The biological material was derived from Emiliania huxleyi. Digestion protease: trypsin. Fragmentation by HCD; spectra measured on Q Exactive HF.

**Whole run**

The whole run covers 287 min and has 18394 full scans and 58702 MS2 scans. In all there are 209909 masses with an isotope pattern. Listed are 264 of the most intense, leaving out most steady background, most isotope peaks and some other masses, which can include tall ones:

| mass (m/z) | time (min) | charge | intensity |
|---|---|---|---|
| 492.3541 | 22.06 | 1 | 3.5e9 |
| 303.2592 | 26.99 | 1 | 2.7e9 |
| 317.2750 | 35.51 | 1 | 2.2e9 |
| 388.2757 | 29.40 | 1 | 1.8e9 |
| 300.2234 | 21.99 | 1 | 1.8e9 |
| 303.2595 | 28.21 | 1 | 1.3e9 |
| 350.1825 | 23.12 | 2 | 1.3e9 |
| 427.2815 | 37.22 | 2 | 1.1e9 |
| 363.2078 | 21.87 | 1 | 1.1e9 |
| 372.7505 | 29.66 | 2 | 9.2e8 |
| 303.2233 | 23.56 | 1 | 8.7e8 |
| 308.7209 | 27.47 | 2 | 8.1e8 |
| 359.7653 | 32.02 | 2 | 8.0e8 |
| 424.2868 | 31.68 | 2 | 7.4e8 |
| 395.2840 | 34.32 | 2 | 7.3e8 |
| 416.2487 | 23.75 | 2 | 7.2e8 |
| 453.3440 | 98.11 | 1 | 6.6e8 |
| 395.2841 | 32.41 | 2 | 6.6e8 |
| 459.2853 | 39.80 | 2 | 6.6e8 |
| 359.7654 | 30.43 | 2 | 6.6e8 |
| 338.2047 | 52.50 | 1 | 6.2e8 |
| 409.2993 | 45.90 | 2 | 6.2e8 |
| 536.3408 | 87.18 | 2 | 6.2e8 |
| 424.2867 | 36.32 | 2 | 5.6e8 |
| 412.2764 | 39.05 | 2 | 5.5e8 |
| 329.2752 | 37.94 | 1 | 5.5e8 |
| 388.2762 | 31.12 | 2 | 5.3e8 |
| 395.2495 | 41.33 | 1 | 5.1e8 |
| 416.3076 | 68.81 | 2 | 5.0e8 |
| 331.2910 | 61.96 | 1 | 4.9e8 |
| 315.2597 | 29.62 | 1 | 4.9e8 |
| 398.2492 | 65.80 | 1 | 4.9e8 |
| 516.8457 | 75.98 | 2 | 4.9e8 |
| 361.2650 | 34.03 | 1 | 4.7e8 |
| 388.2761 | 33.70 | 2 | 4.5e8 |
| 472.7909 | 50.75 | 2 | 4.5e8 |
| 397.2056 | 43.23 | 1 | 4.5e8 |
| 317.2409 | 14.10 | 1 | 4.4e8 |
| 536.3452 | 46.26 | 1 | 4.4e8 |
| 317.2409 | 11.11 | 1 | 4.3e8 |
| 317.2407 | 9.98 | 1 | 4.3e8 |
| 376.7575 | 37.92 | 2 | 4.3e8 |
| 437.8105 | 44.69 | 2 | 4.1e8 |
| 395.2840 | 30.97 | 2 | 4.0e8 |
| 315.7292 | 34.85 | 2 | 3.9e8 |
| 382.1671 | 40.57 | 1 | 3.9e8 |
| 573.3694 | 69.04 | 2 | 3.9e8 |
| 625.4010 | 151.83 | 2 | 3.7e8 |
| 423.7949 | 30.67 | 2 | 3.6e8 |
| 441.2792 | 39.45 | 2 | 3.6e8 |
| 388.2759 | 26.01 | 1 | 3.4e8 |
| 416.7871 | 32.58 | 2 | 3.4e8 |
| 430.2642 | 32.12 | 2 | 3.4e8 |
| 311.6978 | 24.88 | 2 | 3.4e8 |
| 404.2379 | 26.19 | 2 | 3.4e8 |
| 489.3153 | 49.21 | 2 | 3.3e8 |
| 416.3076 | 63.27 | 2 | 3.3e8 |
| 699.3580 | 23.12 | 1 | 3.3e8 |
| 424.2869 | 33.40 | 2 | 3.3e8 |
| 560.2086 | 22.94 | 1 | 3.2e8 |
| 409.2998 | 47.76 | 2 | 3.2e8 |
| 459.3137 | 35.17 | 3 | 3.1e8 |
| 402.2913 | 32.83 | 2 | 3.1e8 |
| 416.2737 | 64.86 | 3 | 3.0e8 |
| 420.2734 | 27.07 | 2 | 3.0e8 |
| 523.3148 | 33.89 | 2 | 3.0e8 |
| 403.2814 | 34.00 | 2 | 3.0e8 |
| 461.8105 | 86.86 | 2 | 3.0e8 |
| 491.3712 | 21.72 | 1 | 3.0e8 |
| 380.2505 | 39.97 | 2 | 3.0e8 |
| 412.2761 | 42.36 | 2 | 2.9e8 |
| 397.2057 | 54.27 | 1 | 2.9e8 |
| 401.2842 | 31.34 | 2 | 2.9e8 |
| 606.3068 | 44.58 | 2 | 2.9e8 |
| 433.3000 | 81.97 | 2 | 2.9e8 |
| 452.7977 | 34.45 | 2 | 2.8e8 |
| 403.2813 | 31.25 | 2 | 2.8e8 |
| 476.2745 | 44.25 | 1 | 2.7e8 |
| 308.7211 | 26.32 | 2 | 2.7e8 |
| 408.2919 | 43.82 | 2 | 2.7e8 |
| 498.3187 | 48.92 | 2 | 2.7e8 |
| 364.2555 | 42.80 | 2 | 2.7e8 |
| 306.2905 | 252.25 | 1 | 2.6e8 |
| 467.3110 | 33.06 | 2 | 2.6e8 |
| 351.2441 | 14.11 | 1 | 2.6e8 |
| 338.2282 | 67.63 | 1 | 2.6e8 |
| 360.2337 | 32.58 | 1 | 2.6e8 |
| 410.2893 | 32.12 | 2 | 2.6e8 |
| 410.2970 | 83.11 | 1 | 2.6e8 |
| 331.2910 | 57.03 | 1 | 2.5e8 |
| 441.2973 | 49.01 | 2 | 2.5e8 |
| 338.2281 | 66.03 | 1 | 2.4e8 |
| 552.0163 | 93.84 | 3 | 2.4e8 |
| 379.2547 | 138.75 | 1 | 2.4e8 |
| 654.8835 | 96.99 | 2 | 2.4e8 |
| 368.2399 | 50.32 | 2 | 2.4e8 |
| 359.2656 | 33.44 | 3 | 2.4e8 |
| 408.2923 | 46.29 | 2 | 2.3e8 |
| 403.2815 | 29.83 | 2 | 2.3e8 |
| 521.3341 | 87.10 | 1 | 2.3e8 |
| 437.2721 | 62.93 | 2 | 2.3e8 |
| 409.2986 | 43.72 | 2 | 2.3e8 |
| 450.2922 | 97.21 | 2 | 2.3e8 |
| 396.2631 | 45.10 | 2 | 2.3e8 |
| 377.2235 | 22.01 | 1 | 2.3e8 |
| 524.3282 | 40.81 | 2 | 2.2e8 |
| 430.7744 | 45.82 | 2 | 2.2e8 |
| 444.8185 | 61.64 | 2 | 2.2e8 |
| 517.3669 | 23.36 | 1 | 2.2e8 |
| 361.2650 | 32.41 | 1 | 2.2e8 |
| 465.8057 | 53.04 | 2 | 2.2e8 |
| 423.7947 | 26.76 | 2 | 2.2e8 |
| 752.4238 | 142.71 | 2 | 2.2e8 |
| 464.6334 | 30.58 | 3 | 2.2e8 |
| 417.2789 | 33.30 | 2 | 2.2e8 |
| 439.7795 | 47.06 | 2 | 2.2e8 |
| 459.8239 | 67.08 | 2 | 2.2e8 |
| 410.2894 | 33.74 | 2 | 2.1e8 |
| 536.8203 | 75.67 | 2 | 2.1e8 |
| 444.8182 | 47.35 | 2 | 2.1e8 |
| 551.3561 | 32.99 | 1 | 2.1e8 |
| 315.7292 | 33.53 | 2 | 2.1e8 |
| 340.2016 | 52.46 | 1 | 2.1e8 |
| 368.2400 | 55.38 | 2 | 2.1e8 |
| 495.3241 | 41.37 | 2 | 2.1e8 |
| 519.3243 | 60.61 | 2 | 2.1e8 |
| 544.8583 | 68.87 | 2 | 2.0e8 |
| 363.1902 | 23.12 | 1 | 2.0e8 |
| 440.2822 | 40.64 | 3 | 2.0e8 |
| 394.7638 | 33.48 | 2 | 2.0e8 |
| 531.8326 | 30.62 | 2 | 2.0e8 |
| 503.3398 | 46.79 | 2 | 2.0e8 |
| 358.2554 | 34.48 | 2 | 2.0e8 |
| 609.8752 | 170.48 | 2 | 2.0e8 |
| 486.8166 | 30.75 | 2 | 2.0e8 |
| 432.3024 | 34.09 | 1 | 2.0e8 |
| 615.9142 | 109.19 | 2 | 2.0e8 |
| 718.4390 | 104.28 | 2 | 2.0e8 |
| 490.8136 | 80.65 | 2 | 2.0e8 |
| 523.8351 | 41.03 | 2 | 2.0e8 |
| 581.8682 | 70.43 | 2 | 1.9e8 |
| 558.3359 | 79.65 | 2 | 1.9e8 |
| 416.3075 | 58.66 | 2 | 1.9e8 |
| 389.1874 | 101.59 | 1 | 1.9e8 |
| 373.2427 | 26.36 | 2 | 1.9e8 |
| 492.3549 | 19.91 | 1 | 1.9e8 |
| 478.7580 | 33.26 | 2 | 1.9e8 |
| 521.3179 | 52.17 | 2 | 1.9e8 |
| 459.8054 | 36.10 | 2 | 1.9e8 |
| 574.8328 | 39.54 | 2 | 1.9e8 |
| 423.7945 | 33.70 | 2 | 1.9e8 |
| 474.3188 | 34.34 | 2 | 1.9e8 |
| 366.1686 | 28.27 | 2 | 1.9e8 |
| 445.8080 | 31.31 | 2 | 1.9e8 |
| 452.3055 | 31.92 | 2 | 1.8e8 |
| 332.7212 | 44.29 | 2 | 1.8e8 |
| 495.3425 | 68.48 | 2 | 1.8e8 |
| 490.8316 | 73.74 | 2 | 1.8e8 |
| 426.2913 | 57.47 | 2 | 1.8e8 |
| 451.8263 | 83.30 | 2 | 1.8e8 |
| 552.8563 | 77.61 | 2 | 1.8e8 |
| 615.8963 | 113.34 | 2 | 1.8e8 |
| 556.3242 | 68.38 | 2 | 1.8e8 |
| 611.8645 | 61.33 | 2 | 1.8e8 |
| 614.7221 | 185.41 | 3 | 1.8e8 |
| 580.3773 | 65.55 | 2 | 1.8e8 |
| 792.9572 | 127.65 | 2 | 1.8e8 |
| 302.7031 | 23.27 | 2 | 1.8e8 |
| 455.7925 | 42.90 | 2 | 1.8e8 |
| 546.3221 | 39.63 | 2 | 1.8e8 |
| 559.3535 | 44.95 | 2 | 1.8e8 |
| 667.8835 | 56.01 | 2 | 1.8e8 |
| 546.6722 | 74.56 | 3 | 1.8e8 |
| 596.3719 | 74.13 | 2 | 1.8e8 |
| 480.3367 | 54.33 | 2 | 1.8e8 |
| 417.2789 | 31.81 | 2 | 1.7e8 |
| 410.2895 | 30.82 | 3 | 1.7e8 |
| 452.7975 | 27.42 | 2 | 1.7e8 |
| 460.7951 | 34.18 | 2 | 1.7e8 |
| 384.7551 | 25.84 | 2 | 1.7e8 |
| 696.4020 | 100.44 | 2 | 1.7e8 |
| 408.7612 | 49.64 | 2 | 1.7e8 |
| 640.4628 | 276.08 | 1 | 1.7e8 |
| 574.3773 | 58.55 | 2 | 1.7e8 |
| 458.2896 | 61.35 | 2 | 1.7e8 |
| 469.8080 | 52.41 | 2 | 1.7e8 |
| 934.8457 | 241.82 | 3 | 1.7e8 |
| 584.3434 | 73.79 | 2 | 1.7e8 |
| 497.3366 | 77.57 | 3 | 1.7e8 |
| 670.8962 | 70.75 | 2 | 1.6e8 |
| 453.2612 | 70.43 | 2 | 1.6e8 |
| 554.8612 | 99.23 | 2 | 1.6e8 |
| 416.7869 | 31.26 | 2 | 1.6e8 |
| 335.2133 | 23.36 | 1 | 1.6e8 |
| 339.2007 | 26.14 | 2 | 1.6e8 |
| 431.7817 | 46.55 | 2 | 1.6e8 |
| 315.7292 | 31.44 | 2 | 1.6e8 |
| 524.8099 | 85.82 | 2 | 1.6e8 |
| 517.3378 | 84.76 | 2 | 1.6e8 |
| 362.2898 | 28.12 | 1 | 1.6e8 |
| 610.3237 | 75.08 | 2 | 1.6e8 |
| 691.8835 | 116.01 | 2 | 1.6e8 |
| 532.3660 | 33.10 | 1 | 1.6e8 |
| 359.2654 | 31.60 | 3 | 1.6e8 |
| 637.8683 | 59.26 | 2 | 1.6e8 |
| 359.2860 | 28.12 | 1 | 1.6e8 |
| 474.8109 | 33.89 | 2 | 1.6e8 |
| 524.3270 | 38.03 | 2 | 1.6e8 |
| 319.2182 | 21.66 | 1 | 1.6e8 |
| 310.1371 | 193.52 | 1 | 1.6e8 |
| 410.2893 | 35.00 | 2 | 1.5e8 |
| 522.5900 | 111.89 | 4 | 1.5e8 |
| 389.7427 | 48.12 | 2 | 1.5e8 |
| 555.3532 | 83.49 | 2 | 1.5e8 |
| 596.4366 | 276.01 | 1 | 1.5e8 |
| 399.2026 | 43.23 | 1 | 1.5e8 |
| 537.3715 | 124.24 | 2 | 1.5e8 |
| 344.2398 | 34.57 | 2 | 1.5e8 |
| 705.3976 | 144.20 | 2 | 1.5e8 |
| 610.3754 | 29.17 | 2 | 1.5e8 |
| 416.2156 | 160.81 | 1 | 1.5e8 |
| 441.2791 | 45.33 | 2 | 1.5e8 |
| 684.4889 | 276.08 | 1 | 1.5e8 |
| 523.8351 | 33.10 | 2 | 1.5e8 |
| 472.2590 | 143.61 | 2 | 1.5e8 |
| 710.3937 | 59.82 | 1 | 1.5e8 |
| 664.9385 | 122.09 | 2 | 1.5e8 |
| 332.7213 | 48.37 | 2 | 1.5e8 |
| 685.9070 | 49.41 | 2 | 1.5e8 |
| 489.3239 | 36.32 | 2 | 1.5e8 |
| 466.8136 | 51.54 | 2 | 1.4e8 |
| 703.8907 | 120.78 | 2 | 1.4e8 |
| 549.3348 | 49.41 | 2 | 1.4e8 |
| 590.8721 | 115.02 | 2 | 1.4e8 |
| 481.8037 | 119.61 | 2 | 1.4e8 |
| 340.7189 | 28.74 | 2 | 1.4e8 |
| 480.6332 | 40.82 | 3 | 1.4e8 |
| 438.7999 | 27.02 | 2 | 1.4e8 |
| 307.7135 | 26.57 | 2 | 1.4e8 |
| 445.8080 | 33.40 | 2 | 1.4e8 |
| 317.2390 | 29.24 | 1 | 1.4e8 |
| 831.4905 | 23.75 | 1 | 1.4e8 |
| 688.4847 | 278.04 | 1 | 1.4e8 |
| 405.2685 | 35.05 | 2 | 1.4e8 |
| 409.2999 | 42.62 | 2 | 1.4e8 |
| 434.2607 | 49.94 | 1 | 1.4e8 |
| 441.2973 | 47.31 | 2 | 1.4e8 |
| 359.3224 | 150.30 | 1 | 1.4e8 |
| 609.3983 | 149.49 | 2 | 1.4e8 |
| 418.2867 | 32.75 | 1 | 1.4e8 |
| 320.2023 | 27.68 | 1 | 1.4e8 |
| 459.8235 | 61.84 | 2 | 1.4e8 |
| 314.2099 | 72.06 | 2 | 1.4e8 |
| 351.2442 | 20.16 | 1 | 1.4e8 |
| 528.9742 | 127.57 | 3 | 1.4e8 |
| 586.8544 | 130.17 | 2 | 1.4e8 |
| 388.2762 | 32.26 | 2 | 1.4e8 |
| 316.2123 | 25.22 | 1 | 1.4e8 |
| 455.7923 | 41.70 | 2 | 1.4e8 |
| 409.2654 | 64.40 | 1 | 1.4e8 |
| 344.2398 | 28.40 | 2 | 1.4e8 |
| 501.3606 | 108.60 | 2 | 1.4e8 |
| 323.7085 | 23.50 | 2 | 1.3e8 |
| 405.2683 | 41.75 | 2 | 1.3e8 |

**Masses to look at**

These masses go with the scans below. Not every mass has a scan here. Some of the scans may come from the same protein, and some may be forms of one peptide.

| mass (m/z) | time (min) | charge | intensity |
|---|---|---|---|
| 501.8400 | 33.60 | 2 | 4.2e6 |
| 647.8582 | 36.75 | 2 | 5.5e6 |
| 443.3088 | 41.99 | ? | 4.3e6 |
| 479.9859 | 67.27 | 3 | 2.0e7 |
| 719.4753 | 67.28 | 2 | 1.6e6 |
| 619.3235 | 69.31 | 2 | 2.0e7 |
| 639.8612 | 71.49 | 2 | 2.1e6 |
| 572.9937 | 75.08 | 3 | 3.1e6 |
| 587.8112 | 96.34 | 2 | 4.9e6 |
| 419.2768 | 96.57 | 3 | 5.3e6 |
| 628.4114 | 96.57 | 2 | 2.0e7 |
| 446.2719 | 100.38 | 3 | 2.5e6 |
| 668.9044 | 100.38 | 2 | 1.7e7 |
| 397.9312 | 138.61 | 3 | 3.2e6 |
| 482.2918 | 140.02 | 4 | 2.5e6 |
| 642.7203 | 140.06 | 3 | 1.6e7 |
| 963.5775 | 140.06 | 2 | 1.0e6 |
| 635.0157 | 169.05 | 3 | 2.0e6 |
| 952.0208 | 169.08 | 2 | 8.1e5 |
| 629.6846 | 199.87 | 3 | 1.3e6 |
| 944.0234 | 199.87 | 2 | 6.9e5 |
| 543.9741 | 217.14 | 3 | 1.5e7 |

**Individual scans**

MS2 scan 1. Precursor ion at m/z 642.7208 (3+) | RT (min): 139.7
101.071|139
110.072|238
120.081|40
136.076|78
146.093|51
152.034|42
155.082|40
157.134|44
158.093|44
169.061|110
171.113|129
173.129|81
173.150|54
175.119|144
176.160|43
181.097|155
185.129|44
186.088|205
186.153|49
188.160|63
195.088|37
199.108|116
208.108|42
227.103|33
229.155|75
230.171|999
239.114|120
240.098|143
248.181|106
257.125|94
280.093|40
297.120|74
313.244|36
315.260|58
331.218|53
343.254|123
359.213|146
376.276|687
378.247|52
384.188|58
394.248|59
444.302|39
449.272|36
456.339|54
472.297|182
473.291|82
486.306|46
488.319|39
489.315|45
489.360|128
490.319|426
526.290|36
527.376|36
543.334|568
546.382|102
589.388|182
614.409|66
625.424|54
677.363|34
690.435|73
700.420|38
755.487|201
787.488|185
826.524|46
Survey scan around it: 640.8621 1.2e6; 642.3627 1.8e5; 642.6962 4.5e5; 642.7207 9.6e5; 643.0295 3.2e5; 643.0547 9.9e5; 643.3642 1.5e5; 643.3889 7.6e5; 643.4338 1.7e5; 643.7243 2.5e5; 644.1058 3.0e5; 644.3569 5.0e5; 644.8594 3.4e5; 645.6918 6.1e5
Ion assignments:
376.276 → y1
490.319 → y2
589.388 → y3
690.435 → y4
787.488 → y5
394.248 → y5++
359.213 → b1
472.297 → b2
543.334 → b3
755.487 → b5
826.524 → b6
473.291 → y2-NH3
449.272 → y6-H2O++
331.218 → a1
444.302 → a2
257.125 → internal-AGQ
101.071 → imm Q
230.171 → cleaved tag
Match: [+229.1629]-ELAVIAGQQPTVNK[+229.1629] (0.99)

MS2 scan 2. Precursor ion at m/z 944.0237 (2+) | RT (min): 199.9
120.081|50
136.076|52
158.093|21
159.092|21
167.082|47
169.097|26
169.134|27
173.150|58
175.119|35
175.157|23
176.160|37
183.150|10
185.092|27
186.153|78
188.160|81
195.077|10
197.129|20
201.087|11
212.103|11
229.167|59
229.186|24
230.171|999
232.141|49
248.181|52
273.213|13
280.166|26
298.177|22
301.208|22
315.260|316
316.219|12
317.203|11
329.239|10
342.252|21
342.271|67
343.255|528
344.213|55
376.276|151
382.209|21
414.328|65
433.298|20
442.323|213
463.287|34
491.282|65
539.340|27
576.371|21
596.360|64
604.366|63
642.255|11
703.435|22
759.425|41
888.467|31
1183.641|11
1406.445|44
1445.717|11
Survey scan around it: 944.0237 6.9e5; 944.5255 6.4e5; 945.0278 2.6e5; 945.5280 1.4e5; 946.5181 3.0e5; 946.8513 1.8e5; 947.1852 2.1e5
Ion assignments:
376.276 → y1
539.340 → y2
596.360 → y3
759.425 → y4
888.467 → y5
1445.717 → y10
343.255 → b1
442.323 → b2
315.260 → a1
414.328 → a2
280.166 → internal-PSL-H2O
298.177 → internal-PSL
136.076 → imm Y
230.171 → cleaved tag
Match: [+229.1629]-IVPSLMEEYGYK[+229.1629] (0.99)

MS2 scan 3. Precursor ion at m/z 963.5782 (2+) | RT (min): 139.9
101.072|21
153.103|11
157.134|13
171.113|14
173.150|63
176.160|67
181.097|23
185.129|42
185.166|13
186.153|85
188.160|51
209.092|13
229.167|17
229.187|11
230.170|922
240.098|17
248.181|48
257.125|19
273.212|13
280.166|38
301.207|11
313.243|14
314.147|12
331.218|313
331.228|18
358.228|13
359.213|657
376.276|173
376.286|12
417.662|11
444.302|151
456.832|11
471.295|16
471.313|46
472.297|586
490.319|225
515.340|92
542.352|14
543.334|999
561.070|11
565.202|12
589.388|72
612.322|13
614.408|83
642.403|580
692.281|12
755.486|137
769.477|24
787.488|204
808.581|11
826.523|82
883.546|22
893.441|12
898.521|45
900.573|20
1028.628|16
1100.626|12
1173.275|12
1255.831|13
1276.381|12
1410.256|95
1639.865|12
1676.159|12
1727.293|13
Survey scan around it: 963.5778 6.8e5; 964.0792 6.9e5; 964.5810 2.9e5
Same neutral mass as scan 1, at another charge and at about the same time. Shared peaks include that scan's b2, b3, b5, b6, y1, y2, y3 and y5.
Ion assignments:
376.276 → y1
490.319 → y2
589.388 → y3
787.488 → y5
1100.626 → y8
359.213 → b1
472.297 → b2
543.334 → b3
642.403 → b4
755.486 → b5
826.523 → b6
883.546 → b7
769.477 → y5-H2O
898.521 → y6-NH3
331.218 → a1
444.302 → a2
515.340 → a3
614.408 → a4
157.134 → internal-LA-CO
171.113 → internal-AV
185.129 → internal-LA
257.125 → internal-QQ
314.147 → internal-GQQ
101.072 → imm Q
230.170 → cleaved tag
Match: [+229.1629]-ELAVIAGQQPTVNK[+229.1629] (0.99)

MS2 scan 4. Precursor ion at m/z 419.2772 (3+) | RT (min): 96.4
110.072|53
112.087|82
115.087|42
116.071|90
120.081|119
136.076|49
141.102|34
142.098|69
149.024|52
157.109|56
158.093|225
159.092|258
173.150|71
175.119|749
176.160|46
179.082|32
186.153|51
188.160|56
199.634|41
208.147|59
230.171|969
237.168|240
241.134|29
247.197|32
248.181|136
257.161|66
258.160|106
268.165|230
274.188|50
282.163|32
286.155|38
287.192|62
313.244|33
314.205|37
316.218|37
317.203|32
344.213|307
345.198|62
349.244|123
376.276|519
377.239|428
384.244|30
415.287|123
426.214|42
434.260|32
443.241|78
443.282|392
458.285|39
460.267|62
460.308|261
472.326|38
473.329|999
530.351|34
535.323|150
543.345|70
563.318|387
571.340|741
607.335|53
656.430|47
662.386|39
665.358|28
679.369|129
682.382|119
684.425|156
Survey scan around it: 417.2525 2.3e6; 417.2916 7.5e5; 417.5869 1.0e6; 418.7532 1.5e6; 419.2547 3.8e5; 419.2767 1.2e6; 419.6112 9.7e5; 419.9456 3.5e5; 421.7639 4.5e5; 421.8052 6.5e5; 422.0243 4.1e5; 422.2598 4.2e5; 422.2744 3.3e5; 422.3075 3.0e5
Ion assignments:
376.276 → y1
473.329 → y2
237.168 → y2++
344.213 → b1
443.282 → b2
571.340 → b3
684.425 → b4
316.218 → a1
415.287 → a2
543.345 → a3
656.430 → a4
230.171 → cleaved tag
Match: [+229.1629]-NVQLVPK[+229.1629] (0.98)

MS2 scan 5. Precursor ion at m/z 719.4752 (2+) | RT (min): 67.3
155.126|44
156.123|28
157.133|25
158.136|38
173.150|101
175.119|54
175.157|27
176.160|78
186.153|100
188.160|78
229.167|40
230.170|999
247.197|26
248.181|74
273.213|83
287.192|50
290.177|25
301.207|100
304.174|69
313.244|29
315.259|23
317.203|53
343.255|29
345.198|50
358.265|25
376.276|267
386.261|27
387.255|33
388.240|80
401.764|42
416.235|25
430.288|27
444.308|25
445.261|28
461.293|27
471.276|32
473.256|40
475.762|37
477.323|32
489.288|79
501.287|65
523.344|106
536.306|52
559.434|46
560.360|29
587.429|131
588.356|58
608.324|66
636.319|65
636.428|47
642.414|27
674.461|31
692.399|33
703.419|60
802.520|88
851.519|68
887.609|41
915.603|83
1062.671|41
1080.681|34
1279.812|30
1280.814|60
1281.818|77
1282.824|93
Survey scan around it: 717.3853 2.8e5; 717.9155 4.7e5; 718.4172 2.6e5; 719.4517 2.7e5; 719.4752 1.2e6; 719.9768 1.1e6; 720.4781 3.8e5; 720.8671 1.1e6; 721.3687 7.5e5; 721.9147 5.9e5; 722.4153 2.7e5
Ion assignments:
376.276 → y1
523.344 → y2
851.519 → y6
587.429 → b1
674.461 → b2
915.603 → b5
1062.671 → b6
358.265 → y1-H2O
559.434 → a1
887.609 → a5
230.170 → cleaved tag
Match: [+229.1629]-K[+229.1629]SIAGFK[+229.1629] (0.75)

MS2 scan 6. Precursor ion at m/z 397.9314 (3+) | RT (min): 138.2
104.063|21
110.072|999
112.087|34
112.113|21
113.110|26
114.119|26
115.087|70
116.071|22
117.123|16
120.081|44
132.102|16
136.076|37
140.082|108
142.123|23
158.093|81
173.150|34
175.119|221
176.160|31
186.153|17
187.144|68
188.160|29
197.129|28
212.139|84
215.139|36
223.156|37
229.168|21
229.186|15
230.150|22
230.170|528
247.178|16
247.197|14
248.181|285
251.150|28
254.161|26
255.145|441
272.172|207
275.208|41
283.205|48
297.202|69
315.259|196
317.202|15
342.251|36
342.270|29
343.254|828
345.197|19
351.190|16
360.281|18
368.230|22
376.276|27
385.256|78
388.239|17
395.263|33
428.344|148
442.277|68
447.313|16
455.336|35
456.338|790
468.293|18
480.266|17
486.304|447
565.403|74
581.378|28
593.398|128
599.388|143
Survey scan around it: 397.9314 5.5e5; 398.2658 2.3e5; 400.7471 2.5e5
Ion assignments:
175.119 → y1
272.172 → y2
385.256 → y3
486.304 → y4
599.388 → y5
343.254 → b1
456.338 → b2
593.398 → b3
297.202 → b3++
158.093 → y1-NH3
254.161 → y2-H2O
255.145 → y2-NH3
368.230 → y3-NH3
468.293 → y4-H2O
581.378 → y5-H2O
395.263 → b5-H2O++
315.259 → a1
428.344 → a2
565.403 → a3
187.144 → internal-IT-CO
197.129 → internal-IT-H2O
215.139 → internal-IT
223.156 → internal-IH-CO
251.150 → internal-IH
110.072 → imm H
112.087 → imm R-NH3
230.170 → cleaved tag
Match: [+229.1629]-LIHITLPR (0.99)

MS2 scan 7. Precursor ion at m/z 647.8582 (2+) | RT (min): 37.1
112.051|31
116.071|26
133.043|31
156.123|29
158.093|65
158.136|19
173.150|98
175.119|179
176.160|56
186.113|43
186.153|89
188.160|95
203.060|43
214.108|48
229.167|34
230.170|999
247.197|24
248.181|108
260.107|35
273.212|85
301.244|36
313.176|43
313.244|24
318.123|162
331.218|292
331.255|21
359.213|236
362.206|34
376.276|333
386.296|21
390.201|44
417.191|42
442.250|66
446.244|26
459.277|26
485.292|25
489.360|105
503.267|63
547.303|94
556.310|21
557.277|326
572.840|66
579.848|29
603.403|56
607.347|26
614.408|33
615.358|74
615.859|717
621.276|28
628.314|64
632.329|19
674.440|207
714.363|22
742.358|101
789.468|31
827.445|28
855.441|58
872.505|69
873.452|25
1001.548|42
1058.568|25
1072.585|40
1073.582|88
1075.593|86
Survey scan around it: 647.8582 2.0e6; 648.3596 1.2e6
Ion assignments:
376.276 → y1
489.360 → y2
603.403 → y3
674.440 → y4
789.468 → y5
359.213 → b1
621.276 → b3
872.505 → y6-CH4SO
442.250 → b2-CH4SO
557.277 → b3-CH4SO
628.314 → b4-CH4SO
742.358 → b5-CH4SO
855.441 → b6-CH4SO
331.218 → a1
615.859 → precursor-CH4SO++
230.170 → cleaved tag
Match: [+229.1629]-EM[+15.9949]DANLK[+229.1629] (0.99)

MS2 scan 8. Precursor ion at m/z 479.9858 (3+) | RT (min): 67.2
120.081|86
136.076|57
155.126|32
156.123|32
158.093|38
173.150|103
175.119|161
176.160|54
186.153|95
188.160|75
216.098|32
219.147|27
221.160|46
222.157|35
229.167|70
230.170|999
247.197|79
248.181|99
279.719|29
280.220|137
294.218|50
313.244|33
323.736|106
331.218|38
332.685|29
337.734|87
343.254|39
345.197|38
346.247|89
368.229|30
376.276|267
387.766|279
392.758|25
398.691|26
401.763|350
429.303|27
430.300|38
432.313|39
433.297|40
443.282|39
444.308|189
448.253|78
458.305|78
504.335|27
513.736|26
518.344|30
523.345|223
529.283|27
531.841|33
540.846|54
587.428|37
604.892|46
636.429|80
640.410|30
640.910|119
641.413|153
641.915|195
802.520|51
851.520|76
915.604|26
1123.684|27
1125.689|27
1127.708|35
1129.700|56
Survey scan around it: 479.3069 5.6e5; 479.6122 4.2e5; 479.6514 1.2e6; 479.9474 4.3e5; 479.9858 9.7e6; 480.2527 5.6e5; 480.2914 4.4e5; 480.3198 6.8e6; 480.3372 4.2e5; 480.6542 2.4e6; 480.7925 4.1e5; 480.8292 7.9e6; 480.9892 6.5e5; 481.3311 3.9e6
Ion assignments:
376.276 → y1
523.345 → y2
851.520 → y6
587.428 → b1
294.218 → b1++
337.734 → b2++
915.604 → b5
458.305 → b5++
531.841 → b6++
120.081 → imm F
230.170 → cleaved tag
Match: [+229.1629]-K[+229.1629]SIAGFK[+229.1629] (0.80)

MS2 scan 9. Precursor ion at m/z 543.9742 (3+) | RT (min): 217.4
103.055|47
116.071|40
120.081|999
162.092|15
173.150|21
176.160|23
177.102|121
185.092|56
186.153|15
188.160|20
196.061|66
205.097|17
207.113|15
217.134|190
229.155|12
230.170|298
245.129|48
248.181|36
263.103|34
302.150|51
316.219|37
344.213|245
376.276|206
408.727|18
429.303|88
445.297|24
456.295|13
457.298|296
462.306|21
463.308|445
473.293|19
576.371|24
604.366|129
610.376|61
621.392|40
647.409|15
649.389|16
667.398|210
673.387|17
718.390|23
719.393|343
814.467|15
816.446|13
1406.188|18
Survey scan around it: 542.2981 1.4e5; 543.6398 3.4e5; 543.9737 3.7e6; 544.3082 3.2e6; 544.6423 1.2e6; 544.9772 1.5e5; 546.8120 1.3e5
Ion assignments:
376.276 → y1
463.308 → y2
667.398 → y4
814.467 → y5
719.393 → b5
816.446 → b6
445.297 → y2-H2O
649.389 → y4-H2O
177.102 → internal-FG-CO
205.097 → internal-FG
217.134 → internal-PF-CO
245.129 → internal-PF
120.081 → imm F
230.170 → cleaved tag
Match: [+229.1629]-M[+15.9949]AASLPFFGSK[+229.1629] (0.45); [+229.1629]-M[+15.9949]AASLPFGFSK[+229.1629] (0.10)

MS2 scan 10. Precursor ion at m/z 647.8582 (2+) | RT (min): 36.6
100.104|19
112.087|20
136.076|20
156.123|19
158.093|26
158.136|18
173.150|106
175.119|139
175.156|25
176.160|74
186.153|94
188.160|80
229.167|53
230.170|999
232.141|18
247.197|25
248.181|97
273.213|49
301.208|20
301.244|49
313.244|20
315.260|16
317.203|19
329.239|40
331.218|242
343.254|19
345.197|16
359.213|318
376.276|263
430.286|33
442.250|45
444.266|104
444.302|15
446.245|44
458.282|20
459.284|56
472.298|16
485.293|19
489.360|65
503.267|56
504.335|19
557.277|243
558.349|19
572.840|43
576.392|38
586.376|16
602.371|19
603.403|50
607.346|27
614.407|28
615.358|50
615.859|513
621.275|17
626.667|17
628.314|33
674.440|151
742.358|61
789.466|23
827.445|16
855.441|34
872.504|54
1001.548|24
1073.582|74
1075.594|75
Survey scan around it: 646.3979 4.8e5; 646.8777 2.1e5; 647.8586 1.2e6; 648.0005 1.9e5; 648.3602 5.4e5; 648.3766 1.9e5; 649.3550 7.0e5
The same precursor as scan 7. Shared peaks include scan 7's b1, b3, y1, y2, y3, y4 and y5.
Ion assignments:
376.276 → y1
489.360 → y2
603.403 → y3
674.440 → y4
789.466 → y5
359.213 → b1
621.275 → b3
586.376 → y3-NH3
872.504 → y6-CH4SO
442.250 → b2-CH4SO
557.277 → b3-CH4SO
628.314 → b4-CH4SO
742.358 → b5-CH4SO
855.441 → b6-CH4SO
331.218 → a1
615.859 → precursor-CH4SO++
230.170 → cleaved tag
Match: [+229.1629]-EM[+15.9949]DANLK[+229.1629] (0.99)

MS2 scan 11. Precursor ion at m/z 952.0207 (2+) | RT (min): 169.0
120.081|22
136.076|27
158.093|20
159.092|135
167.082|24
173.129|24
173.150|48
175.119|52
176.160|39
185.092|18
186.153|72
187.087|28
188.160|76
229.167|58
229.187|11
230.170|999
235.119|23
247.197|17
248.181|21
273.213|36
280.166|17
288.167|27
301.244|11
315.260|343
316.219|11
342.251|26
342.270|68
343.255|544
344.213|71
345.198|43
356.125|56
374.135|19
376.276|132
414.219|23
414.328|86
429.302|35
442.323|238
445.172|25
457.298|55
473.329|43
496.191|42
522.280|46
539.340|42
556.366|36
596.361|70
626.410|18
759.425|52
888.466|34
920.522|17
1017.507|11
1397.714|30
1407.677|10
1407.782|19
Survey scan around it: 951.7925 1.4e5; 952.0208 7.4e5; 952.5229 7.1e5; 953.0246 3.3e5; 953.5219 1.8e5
Against scan 2, this peptide measures about 15.99 Da heavier. Shared peaks include scan 2's b1, b2, y1, y2, y3, y4 and y5.
Ion assignments:
376.276 → y1
539.340 → y2
596.361 → y3
759.425 → y4
888.466 → y5
1017.507 → y6
343.255 → b1
442.323 → b2
626.410 → b4
1397.714 → y10-CH4SO
315.260 → a1
414.328 → a2
136.076 → imm Y
230.170 → cleaved tag
Match: [+229.1629]-IVPSLM[+15.9949]EEYGYK[+229.1629] (0.99)

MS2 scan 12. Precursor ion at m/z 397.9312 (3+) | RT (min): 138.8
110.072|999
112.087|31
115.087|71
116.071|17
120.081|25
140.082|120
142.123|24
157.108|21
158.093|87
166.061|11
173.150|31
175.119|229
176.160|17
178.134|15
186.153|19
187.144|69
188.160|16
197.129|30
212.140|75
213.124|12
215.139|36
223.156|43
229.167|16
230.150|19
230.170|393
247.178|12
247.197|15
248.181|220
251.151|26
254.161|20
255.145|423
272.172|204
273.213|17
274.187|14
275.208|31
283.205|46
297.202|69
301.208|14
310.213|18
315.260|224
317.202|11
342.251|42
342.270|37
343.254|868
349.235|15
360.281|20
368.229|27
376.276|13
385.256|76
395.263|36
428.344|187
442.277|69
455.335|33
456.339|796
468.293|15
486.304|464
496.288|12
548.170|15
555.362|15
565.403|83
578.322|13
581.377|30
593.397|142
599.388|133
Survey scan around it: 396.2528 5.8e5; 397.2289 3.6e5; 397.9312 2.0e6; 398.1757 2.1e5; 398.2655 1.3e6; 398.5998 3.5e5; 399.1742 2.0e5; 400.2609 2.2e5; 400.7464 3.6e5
The same precursor as scan 6. Recurring here: that scan's b2, b3, b3++, y1, y2, y3, y4 and y5.
Ion assignments:
175.119 → y1
272.172 → y2
385.256 → y3
486.304 → y4
599.388 → y5
343.254 → b1
456.339 → b2
593.397 → b3
297.202 → b3++
157.108 → y1-H2O
158.093 → y1-NH3
254.161 → y2-H2O
255.145 → y2-NH3
368.229 → y3-NH3
468.293 → y4-H2O
581.377 → y5-H2O
395.263 → b5-H2O++
315.260 → a1
428.344 → a2
565.403 → a3
187.144 → internal-IT-CO
197.129 → internal-IT-H2O
215.139 → internal-IT
223.156 → internal-IH-CO
251.151 → internal-IH
110.072 → imm H
112.087 → imm R-NH3
230.170 → cleaved tag
Match: [+229.1629]-LIHITLPR (0.99)

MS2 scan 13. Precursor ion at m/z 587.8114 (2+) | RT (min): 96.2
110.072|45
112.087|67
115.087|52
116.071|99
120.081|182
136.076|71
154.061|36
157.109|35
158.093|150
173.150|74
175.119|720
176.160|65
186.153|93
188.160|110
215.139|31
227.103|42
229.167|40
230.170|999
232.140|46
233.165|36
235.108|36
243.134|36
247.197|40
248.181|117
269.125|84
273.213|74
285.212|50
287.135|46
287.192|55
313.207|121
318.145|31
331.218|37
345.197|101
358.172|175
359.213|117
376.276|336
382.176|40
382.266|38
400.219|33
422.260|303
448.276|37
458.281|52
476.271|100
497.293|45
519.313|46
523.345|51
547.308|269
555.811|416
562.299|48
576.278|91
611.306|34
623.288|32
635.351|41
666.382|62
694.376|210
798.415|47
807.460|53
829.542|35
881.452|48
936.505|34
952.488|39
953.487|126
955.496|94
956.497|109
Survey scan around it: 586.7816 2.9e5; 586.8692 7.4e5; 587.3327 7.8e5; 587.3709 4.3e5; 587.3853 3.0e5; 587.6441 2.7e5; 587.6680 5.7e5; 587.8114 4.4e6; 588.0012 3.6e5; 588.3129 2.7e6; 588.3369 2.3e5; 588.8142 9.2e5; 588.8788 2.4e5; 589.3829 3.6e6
Ion assignments:
175.119 → y1
635.351 → y5
798.415 → y6
611.306 → b3
157.109 → y1-H2O
158.093 → y1-NH3
287.135 → y2-NH3
400.219 → y3-NH3
476.271 → b2-CH4SO
547.308 → b3-CH4SO
694.376 → b4-CH4SO
807.460 → b5-CH4SO
936.505 → b6-CH4SO
555.811 → precursor-CH4SO++
112.087 → imm R-NH3
120.081 → imm F
136.076 → imm Y
230.170 → cleaved tag
Match: [+229.1629]-M[+15.9949]YAFLER (0.99)

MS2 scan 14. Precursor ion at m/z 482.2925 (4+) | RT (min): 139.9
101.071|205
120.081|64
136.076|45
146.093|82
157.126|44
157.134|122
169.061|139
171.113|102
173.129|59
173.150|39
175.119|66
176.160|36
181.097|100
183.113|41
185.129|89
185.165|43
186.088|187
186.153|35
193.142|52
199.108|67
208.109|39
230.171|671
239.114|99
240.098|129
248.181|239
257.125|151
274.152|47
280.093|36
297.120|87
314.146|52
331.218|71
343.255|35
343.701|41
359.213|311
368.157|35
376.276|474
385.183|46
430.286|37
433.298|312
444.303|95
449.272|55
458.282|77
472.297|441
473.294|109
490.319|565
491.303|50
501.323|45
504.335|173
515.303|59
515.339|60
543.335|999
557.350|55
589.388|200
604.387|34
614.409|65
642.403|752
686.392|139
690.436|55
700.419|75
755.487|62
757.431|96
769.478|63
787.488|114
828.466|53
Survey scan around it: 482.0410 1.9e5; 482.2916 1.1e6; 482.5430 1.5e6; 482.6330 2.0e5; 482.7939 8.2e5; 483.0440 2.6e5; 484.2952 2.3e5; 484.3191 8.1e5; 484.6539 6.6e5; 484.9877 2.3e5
Same neutral mass as scan 1, at another charge and at about the same time. Shared peaks include scan 1's b2, b3, b5, y1, y2, y3, y4 and y5.
Ion assignments:
376.276 → y1
490.319 → y2
589.388 → y3
690.436 → y4
787.488 → y5
458.282 → y6++
359.213 → b1
472.297 → b2
543.335 → b3
642.403 → b4
755.487 → b5
473.294 → y2-NH3
769.478 → y5-H2O
449.272 → y6-H2O++
331.218 → a1
444.303 → a2
515.339 → a3
614.409 → a4
157.134 → internal-LA-CO
171.113 → internal-AV
181.097 → internal-PT-H2O
185.129 → internal-LA
186.088 → internal-GQ
199.108 → internal-PT
257.125 → internal-QQ
314.146 → internal-GQQ
385.183 → internal-AGQQ
101.071 → imm Q
230.171 → cleaved tag
Match: [+229.1629]-ELAVIAGQQPTVNK[+229.1629] (0.99)

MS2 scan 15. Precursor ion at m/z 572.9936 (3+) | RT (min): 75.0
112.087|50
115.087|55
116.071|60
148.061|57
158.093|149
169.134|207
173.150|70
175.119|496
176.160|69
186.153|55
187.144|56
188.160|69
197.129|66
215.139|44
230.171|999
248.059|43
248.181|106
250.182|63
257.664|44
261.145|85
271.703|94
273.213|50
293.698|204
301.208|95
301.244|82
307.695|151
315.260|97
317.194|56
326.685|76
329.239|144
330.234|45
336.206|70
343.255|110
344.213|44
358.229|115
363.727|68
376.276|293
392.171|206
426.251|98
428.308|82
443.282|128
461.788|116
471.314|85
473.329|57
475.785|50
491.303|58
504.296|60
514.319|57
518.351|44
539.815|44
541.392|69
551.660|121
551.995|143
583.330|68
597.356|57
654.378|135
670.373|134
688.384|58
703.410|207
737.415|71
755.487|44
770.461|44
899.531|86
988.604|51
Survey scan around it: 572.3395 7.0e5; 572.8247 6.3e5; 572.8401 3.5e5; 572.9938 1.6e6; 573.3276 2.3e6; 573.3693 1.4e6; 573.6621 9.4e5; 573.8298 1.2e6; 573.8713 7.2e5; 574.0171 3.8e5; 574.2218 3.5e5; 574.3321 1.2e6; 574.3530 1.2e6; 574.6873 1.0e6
Ion assignments:
175.119 → y1
703.410 → y7
899.531 → y9
343.255 → b1
250.182 → b2++
307.695 → b3++
336.206 → b4++
158.093 → y1-NH3
597.356 → b3-NH3
654.378 → b4-NH3
315.260 → a1
551.660 → precursor-CH4SO+++
112.087 → imm R-NH3
230.171 → cleaved tag
551.995 → precursor-CH4SO+++ isotope
Match: [+229.1629]-IRDGM[+15.9949]PVGASVTLR (0.99)

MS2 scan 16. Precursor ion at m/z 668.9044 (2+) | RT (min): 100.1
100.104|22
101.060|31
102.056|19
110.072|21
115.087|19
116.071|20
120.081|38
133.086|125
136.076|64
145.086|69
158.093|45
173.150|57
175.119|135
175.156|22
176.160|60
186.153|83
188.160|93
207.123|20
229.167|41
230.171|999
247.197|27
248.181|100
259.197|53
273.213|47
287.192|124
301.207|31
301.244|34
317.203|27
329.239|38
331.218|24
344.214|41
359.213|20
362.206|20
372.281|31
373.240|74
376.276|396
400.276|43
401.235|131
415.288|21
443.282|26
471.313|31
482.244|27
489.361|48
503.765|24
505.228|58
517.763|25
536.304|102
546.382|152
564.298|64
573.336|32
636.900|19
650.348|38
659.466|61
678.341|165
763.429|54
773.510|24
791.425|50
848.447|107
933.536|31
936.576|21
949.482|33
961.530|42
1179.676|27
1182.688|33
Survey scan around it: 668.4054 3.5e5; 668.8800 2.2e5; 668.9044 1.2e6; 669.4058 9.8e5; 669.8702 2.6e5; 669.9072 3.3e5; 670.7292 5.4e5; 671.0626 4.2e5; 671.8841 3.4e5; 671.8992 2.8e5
Ion assignments:
376.276 → y1
489.361 → y2
546.382 → y3
659.466 → y4
773.510 → y5
936.576 → y6
287.192 → b1
401.235 → b2
564.298 → b3
678.341 → b4
791.425 → b5
848.447 → b6
961.530 → b7
259.197 → a1
373.240 → a2
536.304 → a3
650.348 → a4
763.429 → a5
933.536 → a7
136.076 → imm Y
230.171 → cleaved tag
Match: [+229.1629]-GNYNLGIK[+229.1629] (0.99)

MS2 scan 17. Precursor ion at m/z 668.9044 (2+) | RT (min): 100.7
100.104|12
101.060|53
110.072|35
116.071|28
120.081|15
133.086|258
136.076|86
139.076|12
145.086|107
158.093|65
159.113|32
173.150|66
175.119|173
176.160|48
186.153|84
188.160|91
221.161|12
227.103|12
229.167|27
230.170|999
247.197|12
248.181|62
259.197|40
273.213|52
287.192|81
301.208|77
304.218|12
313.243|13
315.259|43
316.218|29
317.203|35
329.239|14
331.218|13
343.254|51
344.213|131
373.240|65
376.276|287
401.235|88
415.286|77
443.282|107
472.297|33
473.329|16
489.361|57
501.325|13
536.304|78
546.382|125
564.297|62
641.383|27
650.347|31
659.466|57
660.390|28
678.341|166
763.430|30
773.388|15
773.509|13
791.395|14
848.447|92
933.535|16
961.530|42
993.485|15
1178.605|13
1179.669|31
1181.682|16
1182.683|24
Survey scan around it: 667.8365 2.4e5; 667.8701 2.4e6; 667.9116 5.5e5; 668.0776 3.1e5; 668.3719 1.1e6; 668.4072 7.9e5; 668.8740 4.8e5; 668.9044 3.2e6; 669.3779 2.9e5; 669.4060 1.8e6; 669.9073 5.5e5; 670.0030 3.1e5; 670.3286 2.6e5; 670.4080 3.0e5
The same precursor as scan 16. Recurring here: scan 16's b4, b6, b7, y1, y2, y3, y4 and y5.
Ion assignments:
376.276 → y1
489.361 → y2
546.382 → y3
659.466 → y4
773.509 → y5
287.192 → b1
401.235 → b2
564.297 → b3
678.341 → b4
848.447 → b6
961.530 → b7
259.197 → a1
373.240 → a2
536.304 → a3
650.347 → a4
933.535 → a7
660.390 → precursor-NH3++
136.076 → imm Y
230.170 → cleaved tag
Match: [+229.1629]-GNYNLGIK[+229.1629] (0.99)

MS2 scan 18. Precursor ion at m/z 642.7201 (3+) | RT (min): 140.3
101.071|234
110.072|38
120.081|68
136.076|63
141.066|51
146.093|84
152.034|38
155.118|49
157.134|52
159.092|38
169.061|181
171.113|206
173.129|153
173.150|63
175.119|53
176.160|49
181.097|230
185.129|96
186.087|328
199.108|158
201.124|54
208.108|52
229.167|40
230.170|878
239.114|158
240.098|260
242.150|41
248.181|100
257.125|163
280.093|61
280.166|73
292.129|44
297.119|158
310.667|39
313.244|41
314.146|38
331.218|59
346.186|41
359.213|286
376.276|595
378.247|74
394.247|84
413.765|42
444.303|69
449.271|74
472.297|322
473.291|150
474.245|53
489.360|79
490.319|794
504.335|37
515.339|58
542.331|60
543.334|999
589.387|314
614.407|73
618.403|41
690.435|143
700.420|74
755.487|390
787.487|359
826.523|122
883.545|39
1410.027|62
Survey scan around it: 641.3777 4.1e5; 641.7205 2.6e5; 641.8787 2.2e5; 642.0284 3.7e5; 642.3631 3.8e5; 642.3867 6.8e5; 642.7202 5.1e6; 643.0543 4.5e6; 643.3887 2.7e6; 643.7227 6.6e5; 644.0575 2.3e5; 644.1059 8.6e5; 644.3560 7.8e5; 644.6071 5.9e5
Same precursor as scan 1. The peaks in common include scan 1's b5, b6, y1, y2, y3, y4, y5 and y5++.
Ion assignments:
376.276 → y1
490.319 → y2
589.387 → y3
690.435 → y4
787.487 → y5
394.247 → y5++
359.213 → b1
472.297 → b2
543.334 → b3
755.487 → b5
826.523 → b6
883.545 → b7
473.291 → y2-NH3
449.271 → y6-H2O++
331.218 → a1
444.303 → a2
515.339 → a3
157.134 → internal-LA-CO
171.113 → internal-AV
173.129 → internal-TV-CO
181.097 → internal-PT-H2O
185.129 → internal-LA
186.087 → internal-GQ
199.108 → internal-PT
201.124 → internal-TV
242.150 → internal-IAG
257.125 → internal-QQ
314.146 → internal-GQQ
101.071 → imm Q
230.170 → cleaved tag
Match: [+229.1629]-ELAVIAGQQPTVNK[+229.1629] (0.99)

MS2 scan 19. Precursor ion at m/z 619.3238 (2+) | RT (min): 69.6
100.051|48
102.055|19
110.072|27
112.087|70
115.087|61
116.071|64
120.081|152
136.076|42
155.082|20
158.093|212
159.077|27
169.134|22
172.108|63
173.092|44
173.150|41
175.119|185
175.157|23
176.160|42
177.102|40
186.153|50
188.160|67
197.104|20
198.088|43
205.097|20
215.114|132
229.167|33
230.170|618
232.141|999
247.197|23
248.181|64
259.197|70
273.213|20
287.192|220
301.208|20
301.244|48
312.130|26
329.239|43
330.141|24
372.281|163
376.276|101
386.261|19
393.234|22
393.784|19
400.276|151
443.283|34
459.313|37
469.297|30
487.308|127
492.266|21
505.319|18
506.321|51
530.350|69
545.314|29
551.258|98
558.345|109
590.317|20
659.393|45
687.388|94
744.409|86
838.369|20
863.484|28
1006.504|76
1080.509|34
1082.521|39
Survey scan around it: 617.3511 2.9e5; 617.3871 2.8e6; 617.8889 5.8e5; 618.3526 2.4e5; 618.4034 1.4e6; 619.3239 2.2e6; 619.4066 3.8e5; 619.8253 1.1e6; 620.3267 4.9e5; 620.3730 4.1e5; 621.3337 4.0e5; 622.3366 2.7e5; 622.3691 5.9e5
Ion assignments:
175.119 → y1
232.141 → y2
551.258 → y5
838.369 → y8
287.192 → b1
400.276 → b2
487.308 → b3
558.345 → b4
687.388 → b5
744.409 → b6
1006.504 → b8
158.093 → y1-NH3
215.114 → y2-NH3
330.141 → y3-NH3
469.297 → b3-H2O
259.197 → a1
372.281 → a2
459.313 → a3
530.350 → a4
659.393 → a5
159.077 → internal-SA
177.102 → internal-GF-CO
205.097 → internal-GF
102.055 → imm E
112.087 → imm R-NH3
120.081 → imm F
230.170 → cleaved tag
Match: [+229.1629]-GISAEGFDGR (0.99)

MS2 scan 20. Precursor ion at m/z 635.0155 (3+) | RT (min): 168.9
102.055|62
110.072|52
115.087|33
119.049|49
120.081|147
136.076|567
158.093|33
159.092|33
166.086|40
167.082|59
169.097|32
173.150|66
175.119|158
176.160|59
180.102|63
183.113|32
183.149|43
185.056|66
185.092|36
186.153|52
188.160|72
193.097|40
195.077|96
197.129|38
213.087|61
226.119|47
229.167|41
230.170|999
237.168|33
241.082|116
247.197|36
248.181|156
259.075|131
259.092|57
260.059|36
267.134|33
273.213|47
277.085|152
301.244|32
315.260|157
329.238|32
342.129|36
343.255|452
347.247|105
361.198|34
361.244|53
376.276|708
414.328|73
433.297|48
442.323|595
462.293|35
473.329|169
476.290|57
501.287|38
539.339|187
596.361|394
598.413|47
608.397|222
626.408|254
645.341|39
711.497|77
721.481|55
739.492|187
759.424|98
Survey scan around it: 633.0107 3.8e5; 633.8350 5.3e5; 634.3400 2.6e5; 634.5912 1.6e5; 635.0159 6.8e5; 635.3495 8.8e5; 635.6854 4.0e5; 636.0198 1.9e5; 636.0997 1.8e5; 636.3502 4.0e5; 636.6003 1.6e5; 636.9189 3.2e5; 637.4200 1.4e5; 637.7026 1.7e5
The same neutral mass as scan 11, at another charge and at about the same time. Recurring here: that scan's b1, b2, b4, y1, y2, y3 and y4.
Ion assignments:
376.276 → y1
539.339 → y2
596.361 → y3
759.424 → y4
343.255 → b1
442.323 → b2
626.408 → b4
739.492 → b5
608.397 → b4-H2O
721.481 → b5-H2O
315.260 → a1
414.328 → a2
598.413 → a4
711.497 → a5
167.082 → internal-PS-H2O
185.092 → internal-PS
197.129 → internal-VP
241.082 → internal-EE-H2O
259.075 → internal-M[+15.9949]E-H2O
259.092 → internal-EE
277.085 → internal-M[+15.9949]E
102.055 → imm E
136.076 → imm Y
230.170 → cleaved tag
Match: [+229.1629]-IVPSLM[+15.9949]EEYGYK[+229.1629] (0.99)

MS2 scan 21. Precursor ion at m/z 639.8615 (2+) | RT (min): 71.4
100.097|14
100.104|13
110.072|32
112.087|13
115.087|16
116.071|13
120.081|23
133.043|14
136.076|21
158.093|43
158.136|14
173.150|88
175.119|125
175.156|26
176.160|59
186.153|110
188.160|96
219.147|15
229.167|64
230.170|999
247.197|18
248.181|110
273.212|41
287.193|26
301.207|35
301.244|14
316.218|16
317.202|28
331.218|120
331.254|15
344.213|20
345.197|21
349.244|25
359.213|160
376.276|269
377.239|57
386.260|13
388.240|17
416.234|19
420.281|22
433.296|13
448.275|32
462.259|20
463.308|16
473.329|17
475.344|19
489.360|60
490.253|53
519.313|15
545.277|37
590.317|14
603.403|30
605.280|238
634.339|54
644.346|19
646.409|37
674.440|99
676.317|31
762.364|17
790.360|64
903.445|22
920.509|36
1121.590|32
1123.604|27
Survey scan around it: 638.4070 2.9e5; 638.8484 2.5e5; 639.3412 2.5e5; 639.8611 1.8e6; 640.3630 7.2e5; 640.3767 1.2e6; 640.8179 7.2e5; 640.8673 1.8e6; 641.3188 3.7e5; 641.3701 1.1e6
Against scan 7, the neutral mass is about 15.99 Da lighter. Shared peaks include scan 7's b1, y1, y2, y3 and y4. Moved by the same mass: scan 7's b3 to 605.280.
Ion assignments:
376.276 → y1
489.360 → y2
603.403 → y3
674.440 → y4
920.509 → y6
359.213 → b1
490.253 → b2
605.280 → b3
676.317 → b4
790.360 → b5
903.445 → b6
331.218 → a1
462.259 → a2
762.364 → a5
230.170 → cleaved tag
Match: [+229.1629]-EMDANLK[+229.1629] (0.99)

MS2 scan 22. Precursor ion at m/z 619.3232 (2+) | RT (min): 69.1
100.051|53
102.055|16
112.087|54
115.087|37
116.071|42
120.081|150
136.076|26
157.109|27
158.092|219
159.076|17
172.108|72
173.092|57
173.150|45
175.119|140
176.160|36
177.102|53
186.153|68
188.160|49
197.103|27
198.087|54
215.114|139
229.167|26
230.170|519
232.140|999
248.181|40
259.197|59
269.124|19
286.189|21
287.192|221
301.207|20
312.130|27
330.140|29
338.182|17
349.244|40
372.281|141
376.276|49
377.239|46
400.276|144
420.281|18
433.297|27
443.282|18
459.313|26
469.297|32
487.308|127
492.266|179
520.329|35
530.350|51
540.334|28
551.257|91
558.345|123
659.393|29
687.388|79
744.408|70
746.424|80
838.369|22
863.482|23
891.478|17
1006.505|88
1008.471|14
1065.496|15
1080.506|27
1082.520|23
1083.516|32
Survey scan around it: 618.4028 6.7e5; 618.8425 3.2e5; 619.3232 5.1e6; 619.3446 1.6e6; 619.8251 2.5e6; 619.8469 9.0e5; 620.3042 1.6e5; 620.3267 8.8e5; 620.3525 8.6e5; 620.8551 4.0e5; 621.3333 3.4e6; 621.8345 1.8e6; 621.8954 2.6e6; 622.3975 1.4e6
Same precursor as scan 19. Shared peaks include that scan's b4, b5, b6, b8, y1, y2, y5 and y8.
Ion assignments:
175.119 → y1
232.140 → y2
551.257 → y5
838.369 → y8
287.192 → b1
400.276 → b2
487.308 → b3
558.345 → b4
687.388 → b5
744.408 → b6
891.478 → b7
1006.505 → b8
157.109 → y1-H2O
158.092 → y1-NH3
215.114 → y2-NH3
330.140 → y3-NH3
469.297 → b3-H2O
540.334 → b4-H2O
259.197 → a1
372.281 → a2
459.313 → a3
530.350 → a4
659.393 → a5
863.482 → a7
159.076 → internal-SA
102.055 → imm E
112.087 → imm R-NH3
120.081 → imm F
230.170 → cleaved tag
Match: [+229.1629]-GISAEGFDGR (0.99)

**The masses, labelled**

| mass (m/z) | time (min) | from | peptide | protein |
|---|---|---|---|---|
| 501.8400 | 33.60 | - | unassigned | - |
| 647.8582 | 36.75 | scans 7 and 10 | [+229.1629]-EM[+15.9949]DANLK[+229.1629] | rpl5 |
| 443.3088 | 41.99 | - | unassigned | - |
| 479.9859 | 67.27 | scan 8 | [+229.1629]-K[+229.1629]SIAGFK[+229.1629] (uncertain) | rpl5, if the peptide is right |
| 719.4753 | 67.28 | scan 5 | [+229.1629]-K[+229.1629]SIAGFK[+229.1629] (uncertain) | rpl5, if the peptide is right |
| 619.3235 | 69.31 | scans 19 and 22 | [+229.1629]-GISAEGFDGR | rpl5 |
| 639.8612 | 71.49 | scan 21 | [+229.1629]-EMDANLK[+229.1629] | rpl5 |
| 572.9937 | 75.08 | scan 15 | [+229.1629]-IRDGM[+15.9949]PVGASVTLR | rpl5 |
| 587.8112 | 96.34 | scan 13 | [+229.1629]-M[+15.9949]YAFLER | rpl5 |
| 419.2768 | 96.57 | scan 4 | [+229.1629]-NVQLVPK[+229.1629] | rpl5 |
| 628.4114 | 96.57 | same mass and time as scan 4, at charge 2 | [+229.1629]-NVQLVPK[+229.1629] | rpl5 |
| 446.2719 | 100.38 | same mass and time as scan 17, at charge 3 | [+229.1629]-GNYNLGIK[+229.1629] | rpl5 |
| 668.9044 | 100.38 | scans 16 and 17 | [+229.1629]-GNYNLGIK[+229.1629] | rpl5 |
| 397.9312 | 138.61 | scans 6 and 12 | [+229.1629]-LIHITLPR | rpl5 |
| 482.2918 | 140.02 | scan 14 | [+229.1629]-ELAVIAGQQPTVNK[+229.1629] | rpl5 |
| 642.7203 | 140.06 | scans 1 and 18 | [+229.1629]-ELAVIAGQQPTVNK[+229.1629] | rpl5 |
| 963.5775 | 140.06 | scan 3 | [+229.1629]-ELAVIAGQQPTVNK[+229.1629] | rpl5 |
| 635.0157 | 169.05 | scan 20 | [+229.1629]-IVPSLM[+15.9949]EEYGYK[+229.1629] | rpl5 |
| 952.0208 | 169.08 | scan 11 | [+229.1629]-IVPSLM[+15.9949]EEYGYK[+229.1629] | rpl5 |
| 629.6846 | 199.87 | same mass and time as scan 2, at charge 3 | [+229.1629]-IVPSLMEEYGYK[+229.1629] | rpl5 |
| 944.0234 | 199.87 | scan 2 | [+229.1629]-IVPSLMEEYGYK[+229.1629] | rpl5 |
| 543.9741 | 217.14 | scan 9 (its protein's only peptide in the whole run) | [+229.1629]-M[+15.9949]AASLPFFGSK[+229.1629] (only a guess) | Uncharacterized protein (A0A7S3WY24), if the peptide is right (rests on one peptide) |

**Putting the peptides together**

- Scans 1, 2, 3, 4, 6, 7, 10, 11, 12, 13, 14, 15, 16, 17, 18, 19, 20, 21 and 22: 9 peptides of Large ribosomal subunit protein uL5c (rpl5, Q4G355). These scans cover residues 13-31, 50-70, 80-93, 97-111 and 117-134 of its 182 residues. Scans 5 and 8 may belong here too.